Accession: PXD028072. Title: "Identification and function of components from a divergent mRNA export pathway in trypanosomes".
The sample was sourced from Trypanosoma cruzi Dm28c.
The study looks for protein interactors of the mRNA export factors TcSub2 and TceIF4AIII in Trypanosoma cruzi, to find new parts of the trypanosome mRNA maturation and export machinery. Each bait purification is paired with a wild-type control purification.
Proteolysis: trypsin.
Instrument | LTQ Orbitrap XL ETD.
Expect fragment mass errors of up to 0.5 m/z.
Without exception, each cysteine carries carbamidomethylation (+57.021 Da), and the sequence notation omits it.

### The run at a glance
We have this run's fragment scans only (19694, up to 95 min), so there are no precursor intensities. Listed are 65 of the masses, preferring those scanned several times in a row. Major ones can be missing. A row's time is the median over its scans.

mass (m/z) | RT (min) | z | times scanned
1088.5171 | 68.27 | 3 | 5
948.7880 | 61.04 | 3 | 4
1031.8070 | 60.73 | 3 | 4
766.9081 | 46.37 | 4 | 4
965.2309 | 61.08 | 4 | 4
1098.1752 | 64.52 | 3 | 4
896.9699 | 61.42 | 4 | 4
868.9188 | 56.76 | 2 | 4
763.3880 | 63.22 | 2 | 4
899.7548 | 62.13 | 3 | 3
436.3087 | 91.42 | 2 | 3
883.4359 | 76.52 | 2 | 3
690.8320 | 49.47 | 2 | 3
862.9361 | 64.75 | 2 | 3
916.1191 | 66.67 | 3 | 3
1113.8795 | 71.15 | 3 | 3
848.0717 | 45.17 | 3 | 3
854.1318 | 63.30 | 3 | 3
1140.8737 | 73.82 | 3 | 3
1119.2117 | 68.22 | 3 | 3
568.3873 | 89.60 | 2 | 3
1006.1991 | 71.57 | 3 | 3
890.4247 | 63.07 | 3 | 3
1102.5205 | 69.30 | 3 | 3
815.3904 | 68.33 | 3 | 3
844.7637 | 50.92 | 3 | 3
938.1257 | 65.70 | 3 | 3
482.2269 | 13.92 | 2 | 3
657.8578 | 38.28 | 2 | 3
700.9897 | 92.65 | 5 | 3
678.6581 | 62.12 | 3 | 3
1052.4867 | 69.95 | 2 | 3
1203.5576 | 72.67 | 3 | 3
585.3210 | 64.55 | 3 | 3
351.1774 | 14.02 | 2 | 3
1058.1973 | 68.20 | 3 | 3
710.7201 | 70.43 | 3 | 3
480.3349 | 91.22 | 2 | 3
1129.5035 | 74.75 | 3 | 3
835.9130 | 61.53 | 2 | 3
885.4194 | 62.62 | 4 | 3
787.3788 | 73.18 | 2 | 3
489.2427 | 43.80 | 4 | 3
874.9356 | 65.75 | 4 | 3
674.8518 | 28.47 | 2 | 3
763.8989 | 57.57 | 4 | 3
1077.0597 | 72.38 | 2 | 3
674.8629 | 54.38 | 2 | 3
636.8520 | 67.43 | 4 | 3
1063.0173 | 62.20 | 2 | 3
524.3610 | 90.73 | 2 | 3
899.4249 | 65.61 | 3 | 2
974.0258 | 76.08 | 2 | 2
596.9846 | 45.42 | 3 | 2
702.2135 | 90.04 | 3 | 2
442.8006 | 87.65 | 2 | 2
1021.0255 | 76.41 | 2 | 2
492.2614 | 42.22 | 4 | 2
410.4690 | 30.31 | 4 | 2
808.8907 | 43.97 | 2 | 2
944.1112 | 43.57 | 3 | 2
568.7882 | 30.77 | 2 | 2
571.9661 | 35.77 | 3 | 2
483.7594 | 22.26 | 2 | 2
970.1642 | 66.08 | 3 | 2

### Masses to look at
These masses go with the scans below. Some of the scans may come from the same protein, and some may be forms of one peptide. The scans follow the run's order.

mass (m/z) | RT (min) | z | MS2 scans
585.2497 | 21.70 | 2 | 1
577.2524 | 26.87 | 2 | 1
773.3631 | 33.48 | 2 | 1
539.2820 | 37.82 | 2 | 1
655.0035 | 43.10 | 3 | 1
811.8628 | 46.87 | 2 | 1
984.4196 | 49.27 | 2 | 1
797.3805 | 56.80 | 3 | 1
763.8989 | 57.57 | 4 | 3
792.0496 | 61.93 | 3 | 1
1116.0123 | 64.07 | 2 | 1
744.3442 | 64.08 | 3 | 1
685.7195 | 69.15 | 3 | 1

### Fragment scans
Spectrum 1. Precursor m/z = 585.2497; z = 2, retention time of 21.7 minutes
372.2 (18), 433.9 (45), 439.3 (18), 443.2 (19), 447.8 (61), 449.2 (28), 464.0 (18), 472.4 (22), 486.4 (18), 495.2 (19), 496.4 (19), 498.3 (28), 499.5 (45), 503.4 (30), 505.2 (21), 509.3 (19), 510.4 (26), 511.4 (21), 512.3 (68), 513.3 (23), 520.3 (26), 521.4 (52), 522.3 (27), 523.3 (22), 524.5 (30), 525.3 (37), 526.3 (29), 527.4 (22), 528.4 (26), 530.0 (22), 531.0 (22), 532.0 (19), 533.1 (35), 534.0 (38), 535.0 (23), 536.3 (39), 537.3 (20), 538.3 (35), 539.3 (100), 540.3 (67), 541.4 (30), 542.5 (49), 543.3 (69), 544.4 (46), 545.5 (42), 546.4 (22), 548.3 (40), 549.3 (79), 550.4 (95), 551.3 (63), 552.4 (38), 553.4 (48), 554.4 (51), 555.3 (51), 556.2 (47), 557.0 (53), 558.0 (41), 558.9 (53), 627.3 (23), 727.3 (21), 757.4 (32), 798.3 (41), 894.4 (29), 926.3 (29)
Fragment annotation:
mz,ion
372.2,b3
443.2,b4
449.2,y5
464.0,y9(2+)
528.4,y10(2+)
727.3,y7
798.3,y8
926.3,y9
Possible peptides:
1. NEQAMM[Oxidation]GSASK, possible
2. NEQAM[Oxidation]MGSASK, unlikely
The doubt is over which residue is modified.
Protein: Actin (P53477)

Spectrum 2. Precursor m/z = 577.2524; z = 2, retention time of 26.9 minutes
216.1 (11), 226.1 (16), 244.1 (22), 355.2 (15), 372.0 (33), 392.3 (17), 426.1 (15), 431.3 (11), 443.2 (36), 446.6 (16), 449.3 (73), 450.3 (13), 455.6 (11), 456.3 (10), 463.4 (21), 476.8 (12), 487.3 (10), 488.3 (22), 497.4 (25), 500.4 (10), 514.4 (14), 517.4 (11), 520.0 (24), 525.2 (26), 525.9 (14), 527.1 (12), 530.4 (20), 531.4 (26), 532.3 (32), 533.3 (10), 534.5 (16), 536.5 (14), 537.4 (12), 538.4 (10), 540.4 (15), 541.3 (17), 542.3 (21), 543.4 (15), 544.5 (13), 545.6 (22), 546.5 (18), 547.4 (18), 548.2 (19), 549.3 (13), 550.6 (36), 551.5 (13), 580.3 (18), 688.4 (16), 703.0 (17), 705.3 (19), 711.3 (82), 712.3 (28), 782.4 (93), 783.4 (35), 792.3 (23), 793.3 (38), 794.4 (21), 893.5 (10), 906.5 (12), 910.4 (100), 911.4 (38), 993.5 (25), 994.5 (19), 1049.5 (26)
Fragment annotation:
mz,ion
216.1,a2 or y2-H2O
226.1,b2-H2O
244.1,b2
355.2,b3-NH3
372.0,b3
392.3,y4
426.1,b4-NH3
443.2,b4
449.3,y5
450.3,y5 M+1
580.3,y6
705.3,b6
711.3,y7
712.3,y7 M+1
782.4,y8
783.4,y8 M+1
910.4,y9
911.4,y9 M+1
Possible peptides:
1. NEQAMMGSASK, confident
Protein: Actin (P53477)

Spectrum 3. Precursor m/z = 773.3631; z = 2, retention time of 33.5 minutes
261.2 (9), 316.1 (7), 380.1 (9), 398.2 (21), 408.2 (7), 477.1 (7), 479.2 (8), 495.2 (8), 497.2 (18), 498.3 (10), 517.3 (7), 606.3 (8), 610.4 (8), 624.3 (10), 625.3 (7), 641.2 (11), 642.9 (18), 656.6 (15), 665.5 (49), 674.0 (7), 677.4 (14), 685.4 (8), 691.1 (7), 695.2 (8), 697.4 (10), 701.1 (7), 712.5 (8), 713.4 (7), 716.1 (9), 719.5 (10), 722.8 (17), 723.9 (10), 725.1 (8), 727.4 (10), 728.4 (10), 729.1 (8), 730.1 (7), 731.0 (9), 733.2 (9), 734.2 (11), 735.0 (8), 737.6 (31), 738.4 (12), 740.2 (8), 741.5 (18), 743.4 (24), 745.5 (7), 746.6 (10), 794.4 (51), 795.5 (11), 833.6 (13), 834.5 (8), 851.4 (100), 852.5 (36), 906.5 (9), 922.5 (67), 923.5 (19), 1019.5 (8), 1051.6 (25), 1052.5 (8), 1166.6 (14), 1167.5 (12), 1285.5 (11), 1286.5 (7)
Fragment annotation:
mz,ion
261.2,y2
380.1,b3
398.2,y3
477.1,b4-H2O
479.2,y4-H2O
495.2,b4
497.2,y4
517.3,y10-H2O(2+)
606.3,b5-H2O
610.4,y5
624.3,b5
665.5,y12(2+)
695.2,b6
697.4,y6
734.2,b7-H2O
794.4,y7
795.5,y7 M+1
851.4,y8
852.5,y8 M+1
922.5,y9
923.5,y9 M+1
1051.6,y10
1052.5,y10 M+1
1166.6,y11
1167.5,y11 M+1
1285.5,b12
1286.5,b12 M+1
Possible peptides:
1. SEYDEAGPSIVHNK, confident
Protein: Actin (P53477)

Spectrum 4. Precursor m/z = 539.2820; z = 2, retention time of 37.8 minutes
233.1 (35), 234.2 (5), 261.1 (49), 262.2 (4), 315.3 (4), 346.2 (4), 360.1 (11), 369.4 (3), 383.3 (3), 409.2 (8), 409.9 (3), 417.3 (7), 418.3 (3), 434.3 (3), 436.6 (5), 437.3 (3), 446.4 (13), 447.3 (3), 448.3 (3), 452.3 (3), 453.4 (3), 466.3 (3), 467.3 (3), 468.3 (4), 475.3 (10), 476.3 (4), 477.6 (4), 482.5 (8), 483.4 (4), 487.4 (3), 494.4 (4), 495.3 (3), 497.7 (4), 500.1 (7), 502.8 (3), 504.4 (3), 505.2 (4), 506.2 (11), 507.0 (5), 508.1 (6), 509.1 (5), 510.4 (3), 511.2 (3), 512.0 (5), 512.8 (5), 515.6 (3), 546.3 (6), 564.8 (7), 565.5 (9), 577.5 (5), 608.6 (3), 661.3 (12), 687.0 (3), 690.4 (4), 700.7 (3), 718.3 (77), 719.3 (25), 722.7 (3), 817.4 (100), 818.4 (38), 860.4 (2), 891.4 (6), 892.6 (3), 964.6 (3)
Fragment annotation:
mz,ion
233.1,a2
261.1,b2
346.2,y3
360.1,b3
409.2,y8(2+)
546.3,y5
661.3,y6 or b6
718.3,y7
719.3,y7 M+1
817.4,y8
818.4,y8 M+1
860.4,b8
Possible peptides:
1. LFVGDEAQAK, confident
Protein: Actin (P53477)

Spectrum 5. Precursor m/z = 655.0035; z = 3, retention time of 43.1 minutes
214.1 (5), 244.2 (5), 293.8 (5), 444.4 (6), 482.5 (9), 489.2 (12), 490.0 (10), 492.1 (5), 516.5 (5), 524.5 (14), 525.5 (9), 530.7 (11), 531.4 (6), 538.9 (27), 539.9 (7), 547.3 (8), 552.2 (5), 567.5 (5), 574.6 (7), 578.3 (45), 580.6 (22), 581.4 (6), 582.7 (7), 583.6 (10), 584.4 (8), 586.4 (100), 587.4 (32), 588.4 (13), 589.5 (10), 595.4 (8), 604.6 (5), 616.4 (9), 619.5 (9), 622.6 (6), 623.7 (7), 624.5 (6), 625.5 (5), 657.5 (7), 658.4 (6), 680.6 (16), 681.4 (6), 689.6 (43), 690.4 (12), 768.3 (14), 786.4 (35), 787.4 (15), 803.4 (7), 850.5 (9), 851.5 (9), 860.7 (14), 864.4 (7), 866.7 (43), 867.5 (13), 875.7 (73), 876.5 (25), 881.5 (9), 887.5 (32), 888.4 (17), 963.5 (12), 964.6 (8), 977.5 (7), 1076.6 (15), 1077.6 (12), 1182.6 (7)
Fragment annotation:
mz,ion
214.1,b2
244.2,y2
293.8,y5(2+)
444.4,y8(2+)
482.5,b9(2+)
489.2,y4
538.9,b10(2+)
580.6,b11-H2O(2+)
586.4,y5
587.4,y5 M+1
657.5,y6
680.6,b13-H2O(2+)
689.6,b13(2+)
768.3,y7-H2O
786.4,y7
787.4,y7 M+1
803.4,b15(2+)
850.5,b8
860.7,b16(2+)
875.7,y16(2+)
887.5,y8
888.4,y8 M+1
963.5,b9
964.6,b9 M+1
1076.6,b10
1077.6,b10 M+1
Possible peptides:
1. VNPESHSVLLTEAPMNPK, confident
Protein: Actin (P53477)

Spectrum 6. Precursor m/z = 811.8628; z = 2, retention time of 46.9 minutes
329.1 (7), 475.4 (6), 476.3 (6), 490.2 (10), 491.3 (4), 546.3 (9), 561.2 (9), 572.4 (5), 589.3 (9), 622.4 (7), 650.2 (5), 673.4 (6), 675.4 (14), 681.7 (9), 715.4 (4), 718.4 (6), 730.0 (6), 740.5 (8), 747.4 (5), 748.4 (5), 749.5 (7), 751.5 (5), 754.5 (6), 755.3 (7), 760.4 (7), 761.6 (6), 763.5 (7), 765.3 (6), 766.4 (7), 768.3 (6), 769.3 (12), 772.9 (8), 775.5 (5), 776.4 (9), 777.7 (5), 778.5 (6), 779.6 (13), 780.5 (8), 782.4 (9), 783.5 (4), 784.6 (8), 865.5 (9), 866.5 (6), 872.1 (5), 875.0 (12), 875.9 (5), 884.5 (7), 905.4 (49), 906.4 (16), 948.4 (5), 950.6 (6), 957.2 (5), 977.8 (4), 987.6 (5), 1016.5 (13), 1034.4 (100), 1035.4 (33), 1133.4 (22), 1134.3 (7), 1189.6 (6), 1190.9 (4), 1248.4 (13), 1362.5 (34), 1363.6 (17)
Fragment annotation:
mz,ion
490.2,b4
491.3,b4 M+1
546.3,y4
561.2,a5
589.3,b5
675.4,y5
681.7,y11(2+)
718.4,b6
905.4,y7
906.4,y7 M+1
948.4,b8
1016.5,y8-H2O
1034.4,y8
1035.4,y8 M+1
1133.4,y9
1134.3,y9 M+1
1248.4,y10
1362.5,y11
1363.6,y11 M+1
Possible peptides:
1. FINDVEDDEELER, confident
Protein: Phosphatidylinositol 4-phosphate 5-kinase (TCDM_08783, V5BBF6)

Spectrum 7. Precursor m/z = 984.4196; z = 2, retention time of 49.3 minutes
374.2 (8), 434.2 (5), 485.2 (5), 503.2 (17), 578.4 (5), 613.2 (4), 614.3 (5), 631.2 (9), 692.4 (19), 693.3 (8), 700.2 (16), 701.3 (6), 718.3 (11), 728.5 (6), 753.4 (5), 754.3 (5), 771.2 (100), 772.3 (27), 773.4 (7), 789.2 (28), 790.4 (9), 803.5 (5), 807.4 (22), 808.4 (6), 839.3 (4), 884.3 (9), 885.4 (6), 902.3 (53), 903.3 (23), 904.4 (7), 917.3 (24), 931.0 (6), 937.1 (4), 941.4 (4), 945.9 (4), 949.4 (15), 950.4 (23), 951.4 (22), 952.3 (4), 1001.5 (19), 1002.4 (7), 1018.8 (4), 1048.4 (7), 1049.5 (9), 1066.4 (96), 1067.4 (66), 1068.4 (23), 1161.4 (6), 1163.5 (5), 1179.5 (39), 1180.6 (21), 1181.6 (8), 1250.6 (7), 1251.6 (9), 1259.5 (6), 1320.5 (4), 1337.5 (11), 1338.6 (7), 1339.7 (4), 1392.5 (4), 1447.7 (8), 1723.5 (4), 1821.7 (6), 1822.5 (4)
Fragment annotation:
mz,ion
374.2,b3
434.2,y4
485.2,b4-H2O
503.2,b4 or y5-H2O
578.4,y6
613.2,b5-H2O
631.2,b5
692.4,y7
693.3,y7 M+1
700.2,b6-H2O
718.3,b6
771.2,b7-H2O
789.2,b7
790.4,b7 M+1
807.4,y8
808.4,y8 M+1
884.3,b8-H2O
902.3,b8
903.3,b8 M+1
949.4,y9-H2O
950.4,y9-NH3
1001.5,b9
1002.4,b9 M+1
1048.4,y10-H2O
1049.5,y10-NH3
1066.4,y10
1067.4,y10 M+1
1161.4,b10
1179.5,y11
1180.6,y11 M+1
1250.6,y12
1259.5,b11-NH3
1320.5,y13-NH3
1337.5,y13
1338.6,y13 M+1
1447.7,y14-H2O or b13
Possible peptides:
1. [Acetyl]-SDEEQSAIVCDNGSGMVK, confident
Protein: Actin (P53477)

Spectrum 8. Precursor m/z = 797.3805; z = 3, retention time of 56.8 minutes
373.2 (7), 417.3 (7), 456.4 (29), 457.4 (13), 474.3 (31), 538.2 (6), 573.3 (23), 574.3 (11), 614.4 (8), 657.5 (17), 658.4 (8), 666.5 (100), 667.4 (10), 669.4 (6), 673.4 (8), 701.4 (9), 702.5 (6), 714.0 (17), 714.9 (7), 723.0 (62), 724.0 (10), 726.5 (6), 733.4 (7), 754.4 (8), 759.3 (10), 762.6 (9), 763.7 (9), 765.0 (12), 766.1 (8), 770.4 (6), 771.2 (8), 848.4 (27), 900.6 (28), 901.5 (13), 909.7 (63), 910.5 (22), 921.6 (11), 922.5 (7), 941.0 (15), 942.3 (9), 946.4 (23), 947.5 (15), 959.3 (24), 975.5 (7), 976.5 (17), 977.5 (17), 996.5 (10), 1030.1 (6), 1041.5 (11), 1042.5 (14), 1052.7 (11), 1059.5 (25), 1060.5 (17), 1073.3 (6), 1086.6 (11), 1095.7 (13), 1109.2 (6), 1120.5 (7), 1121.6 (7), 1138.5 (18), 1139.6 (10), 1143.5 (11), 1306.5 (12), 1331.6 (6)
Fragment annotation:
mz,ion
417.3,y3
474.3,y4
573.3,y5
574.3,y5 M+1
657.5,y12-H2O(2+)
666.5,y12(2+)
701.4,y6
714.0,y13-H2O(2+)
723.0,y13(2+)
848.4,y7
900.6,b16-H2O(2+) or y16-H2O(2+)
909.7,y16(2+) or b16(2+)
946.4,b8
947.5,b8 M+1
1041.5,b9-H2O
1042.5,b9-NH3
1059.5,b9
1060.5,b9 M+1
1086.6,y19-H2O(2+)
1095.7,y19(2+)
1331.6,y12
Possible peptides:
1. TVNEEPFELPDGTIM[Oxidation]QVGNQR, probable
Protein: Actin (P53477)

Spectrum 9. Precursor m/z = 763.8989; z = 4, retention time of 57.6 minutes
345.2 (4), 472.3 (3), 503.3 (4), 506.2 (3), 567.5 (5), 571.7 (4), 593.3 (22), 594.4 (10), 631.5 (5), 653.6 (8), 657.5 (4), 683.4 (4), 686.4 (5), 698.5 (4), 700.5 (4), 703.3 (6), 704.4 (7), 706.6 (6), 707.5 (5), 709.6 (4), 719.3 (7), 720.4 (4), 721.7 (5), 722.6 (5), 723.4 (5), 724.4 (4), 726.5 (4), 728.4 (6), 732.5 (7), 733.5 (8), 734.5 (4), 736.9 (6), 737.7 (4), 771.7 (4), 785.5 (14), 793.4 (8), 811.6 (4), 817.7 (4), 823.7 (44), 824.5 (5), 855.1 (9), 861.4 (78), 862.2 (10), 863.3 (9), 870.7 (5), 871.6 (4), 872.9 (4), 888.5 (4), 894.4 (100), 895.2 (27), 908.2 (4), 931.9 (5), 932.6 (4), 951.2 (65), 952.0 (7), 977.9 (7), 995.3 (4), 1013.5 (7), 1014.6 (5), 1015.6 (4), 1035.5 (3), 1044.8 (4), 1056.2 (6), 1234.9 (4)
Fragment annotation:
mz,ion
472.3,b5
593.3,y5
594.4,y5 M+1
700.5,b7
785.5,y22(3+)
793.4,y7
823.7,y23(3+)
855.1,y24-H2O(3+)
861.4,y24(3+)
894.4,y25(3+)
951.2,y27(3+)
1013.5,y9
1014.6,y9 M+1
Possible peptides:
1. TTGIVLDAGDGVTHTVPIYEGYSLPHAIR, confident
Protein: Actin (P53477)

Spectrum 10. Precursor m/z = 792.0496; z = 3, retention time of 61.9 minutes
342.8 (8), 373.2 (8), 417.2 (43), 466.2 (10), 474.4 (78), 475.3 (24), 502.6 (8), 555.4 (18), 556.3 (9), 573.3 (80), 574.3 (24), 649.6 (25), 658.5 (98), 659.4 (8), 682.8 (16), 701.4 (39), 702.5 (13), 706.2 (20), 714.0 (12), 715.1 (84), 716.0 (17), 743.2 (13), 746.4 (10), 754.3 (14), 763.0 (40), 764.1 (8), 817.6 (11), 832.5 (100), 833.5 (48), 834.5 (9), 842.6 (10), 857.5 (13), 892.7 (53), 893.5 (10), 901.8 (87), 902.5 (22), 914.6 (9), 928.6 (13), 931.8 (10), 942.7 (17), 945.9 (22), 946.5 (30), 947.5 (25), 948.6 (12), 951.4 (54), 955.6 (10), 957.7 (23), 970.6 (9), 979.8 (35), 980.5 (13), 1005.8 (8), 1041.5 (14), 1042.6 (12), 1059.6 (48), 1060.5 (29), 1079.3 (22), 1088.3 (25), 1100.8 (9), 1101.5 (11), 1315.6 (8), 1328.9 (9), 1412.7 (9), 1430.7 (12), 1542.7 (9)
Relative to scan 8, the neutral mass is about 15.99 Da lighter. Recurring here: that scan's b8, b9, y3, y4 and y6. Shifted by that mass, divided by the ion's charge: that scan's y7 to 832.5, y12 to 1315.6, y12(2+) to 658.5, y13(2+) to 715.1.
Fragment annotation:
mz,ion
417.2,y3
474.4,y4
475.3,y4 M+1
555.4,b5-H2O or y5-H2O
573.3,y5 or b5
658.5,y12(2+)
701.4,y6
702.5,y6 M+1
715.1,y13(2+)
763.0,b14-H2O(2+)
817.6,b7
832.5,y7
833.5,y7 M+1
892.7,b16-H2O(2+) or y16-H2O(2+)
901.8,y16(2+) or b16(2+)
946.5,b8
951.4,b17(2+)
970.6,b18-H2O(2+)
979.8,b18(2+)
1041.5,b9-H2O
1059.6,b9
1060.5,b9 M+1
1100.8,b20(2+)
1315.6,y12
1542.7,b14
Possible peptides:
1. TVNEEPFELPDGTIMQVGNQR, confident
Protein: Actin (P53477)

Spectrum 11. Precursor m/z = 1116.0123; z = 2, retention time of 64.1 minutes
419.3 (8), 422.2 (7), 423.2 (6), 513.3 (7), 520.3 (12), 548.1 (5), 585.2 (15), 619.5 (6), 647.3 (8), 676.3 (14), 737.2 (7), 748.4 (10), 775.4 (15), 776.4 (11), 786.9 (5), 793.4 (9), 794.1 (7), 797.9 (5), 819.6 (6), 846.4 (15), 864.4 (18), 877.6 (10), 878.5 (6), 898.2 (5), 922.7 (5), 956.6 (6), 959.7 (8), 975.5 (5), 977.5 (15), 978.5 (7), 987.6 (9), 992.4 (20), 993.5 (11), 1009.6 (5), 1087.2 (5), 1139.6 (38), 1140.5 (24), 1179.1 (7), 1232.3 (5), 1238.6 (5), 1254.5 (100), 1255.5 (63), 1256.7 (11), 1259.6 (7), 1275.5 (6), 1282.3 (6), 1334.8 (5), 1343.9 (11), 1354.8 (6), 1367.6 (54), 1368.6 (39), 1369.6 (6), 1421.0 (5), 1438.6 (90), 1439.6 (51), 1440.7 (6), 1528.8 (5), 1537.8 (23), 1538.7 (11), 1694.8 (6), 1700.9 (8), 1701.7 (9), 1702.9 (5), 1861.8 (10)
Fragment annotation:
mz,ion
419.3,y4
513.3,b4-H2O
520.3,y5
619.5,y6
676.3,b5-H2O
748.4,y7
775.4,b6-H2O
793.4,b6
846.4,b7-H2O
864.4,b7
877.6,y8
878.5,y8 M+1
975.5,y9-NH3
977.5,b8
978.5,b8 M+1
987.6,y17(2+)
992.4,y9
993.5,y9 M+1
1139.6,y10
1140.5,y10 M+1
1254.5,y11
1255.5,y11 M+1
1367.6,y12
1368.6,y12 M+1
1438.6,y13
1439.6,y13 M+1
1537.8,y14
1538.7,y14 M+1
1694.8,b14-NH3
1700.9,y15
1701.7,y15 M+1
Possible peptides:
1. EQLCYVALDFDEEVTNSAK, confident
Protein: Actin (P53477)

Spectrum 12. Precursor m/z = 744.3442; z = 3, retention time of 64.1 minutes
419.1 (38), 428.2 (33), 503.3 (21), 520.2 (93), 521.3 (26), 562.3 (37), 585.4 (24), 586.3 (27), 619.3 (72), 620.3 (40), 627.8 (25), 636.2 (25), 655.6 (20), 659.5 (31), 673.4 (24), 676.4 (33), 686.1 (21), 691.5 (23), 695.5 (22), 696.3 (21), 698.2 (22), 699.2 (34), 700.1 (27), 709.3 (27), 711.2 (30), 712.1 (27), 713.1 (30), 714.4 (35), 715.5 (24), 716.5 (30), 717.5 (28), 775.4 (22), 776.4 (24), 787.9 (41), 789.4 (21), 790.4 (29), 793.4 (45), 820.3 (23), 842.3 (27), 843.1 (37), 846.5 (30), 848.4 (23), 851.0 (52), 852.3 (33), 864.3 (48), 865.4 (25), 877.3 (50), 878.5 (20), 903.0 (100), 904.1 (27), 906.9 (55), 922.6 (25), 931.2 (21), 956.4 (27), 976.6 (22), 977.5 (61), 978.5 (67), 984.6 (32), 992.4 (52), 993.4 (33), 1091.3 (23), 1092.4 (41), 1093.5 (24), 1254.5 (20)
The same neutral mass as scan 11, in a different charge state and at about the same time. Recurring here: that scan's b7, b8, y4, y5, y6, y8, y9 and y11.
Fragment annotation:
mz,ion
419.1,y4
520.2,y5
521.3,y5 M+1
619.3,y6
627.8,y11(2+)
793.4,b6
851.0,y15(2+)
864.3,b7
865.4,b7 M+1
877.3,y8
878.5,y8 M+1
906.9,b15(2+)
931.2,y16(2+)
977.5,b8
992.4,y9
993.4,y9 M+1
1092.4,b9
1093.5,b9 M+1
1254.5,y11
Possible peptides:
1. EQLCYVALDFDEEVTNSAK, confident
Protein: Actin (P53477)

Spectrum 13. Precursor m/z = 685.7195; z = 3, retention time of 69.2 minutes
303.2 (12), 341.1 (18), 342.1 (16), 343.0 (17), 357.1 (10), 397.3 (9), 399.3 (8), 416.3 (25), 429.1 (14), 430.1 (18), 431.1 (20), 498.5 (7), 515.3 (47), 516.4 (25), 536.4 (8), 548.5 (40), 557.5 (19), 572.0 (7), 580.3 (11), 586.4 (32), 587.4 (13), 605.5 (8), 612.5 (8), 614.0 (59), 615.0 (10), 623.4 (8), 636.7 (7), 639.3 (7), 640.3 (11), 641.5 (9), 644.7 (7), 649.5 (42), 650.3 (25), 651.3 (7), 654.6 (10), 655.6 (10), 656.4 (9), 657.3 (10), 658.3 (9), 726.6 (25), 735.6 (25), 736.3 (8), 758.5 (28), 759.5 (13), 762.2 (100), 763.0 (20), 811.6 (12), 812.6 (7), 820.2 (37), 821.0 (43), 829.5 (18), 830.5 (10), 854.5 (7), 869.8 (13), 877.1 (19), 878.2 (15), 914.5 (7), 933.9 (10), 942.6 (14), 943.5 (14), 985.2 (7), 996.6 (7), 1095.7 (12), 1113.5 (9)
Fragment annotation:
mz,ion
303.2,y2
416.3,y3
515.3,y4
548.5,b11-H2O(2+)
557.5,b11(2+)
572.0,y11(2+)
586.4,y5
587.4,y5 M+1
614.0,b12(2+)
649.5,b13(2+)
726.6,b15-H2O(2+)
735.6,b15(2+)
758.5,y7
759.5,y7 M+1
762.2,b16-H2O(2+)
820.2,b17(2+) or y16-H2O(2+)
829.5,y8
830.5,y8 M+1
877.1,b18(2+)
942.6,y9
1113.5,b11
Possible peptides:
1. VAEVSNEALTVIAATAVLQR, confident
Protein: Phosphatidylinositol 4-phosphate 5-kinase (TCDM_08783, V5BBF6)

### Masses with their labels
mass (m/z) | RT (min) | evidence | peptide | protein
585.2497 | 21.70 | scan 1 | NEQAMM[Oxidation]GSASK (site uncertain) | Actin (P53477)
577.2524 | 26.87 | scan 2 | NEQAMMGSASK | Actin (P53477)
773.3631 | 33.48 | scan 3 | SEYDEAGPSIVHNK | Actin (P53477)
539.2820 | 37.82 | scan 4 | LFVGDEAQAK | Actin (P53477)
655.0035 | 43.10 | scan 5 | VNPESHSVLLTEAPMNPK | Actin (P53477)
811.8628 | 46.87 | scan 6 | FINDVEDDEELER | Phosphatidylinositol 4-phosphate 5-kinase (V5BBF6)
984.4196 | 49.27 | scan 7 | [Acetyl]-SDEEQSAIVCDNGSGMVK | Actin (P53477)
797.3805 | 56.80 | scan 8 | TVNEEPFELPDGTIM[Oxidation]QVGNQR | Actin (P53477)
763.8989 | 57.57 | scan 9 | TTGIVLDAGDGVTHTVPIYEGYSLPHAIR | Actin (P53477)
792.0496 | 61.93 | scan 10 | TVNEEPFELPDGTIMQVGNQR | Actin (P53477)
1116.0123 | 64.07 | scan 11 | EQLCYVALDFDEEVTNSAK | Actin (P53477)
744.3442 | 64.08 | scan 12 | EQLCYVALDFDEEVTNSAK | Actin (P53477)
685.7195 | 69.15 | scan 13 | VAEVSNEALTVIAATAVLQR | Phosphatidylinositol 4-phosphate 5-kinase (V5BBF6)

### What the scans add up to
- Scans 1, 2, 3, 4, 5, 7, 8, 9, 10, 11 and 12: 8 peptides of Actin (P53477). These scans cover residues 2-19, 41-51, 53-62, 97-114, 149-177, 215-254 and 361-374 of its 376 residues.
- Scans 6 and 13: 2 peptides of Phosphatidylinositol 4-phosphate 5-kinase (TCDM_08783, V5BBF6). These scans cover residues 13-25 and 639-658 of its 720 residues.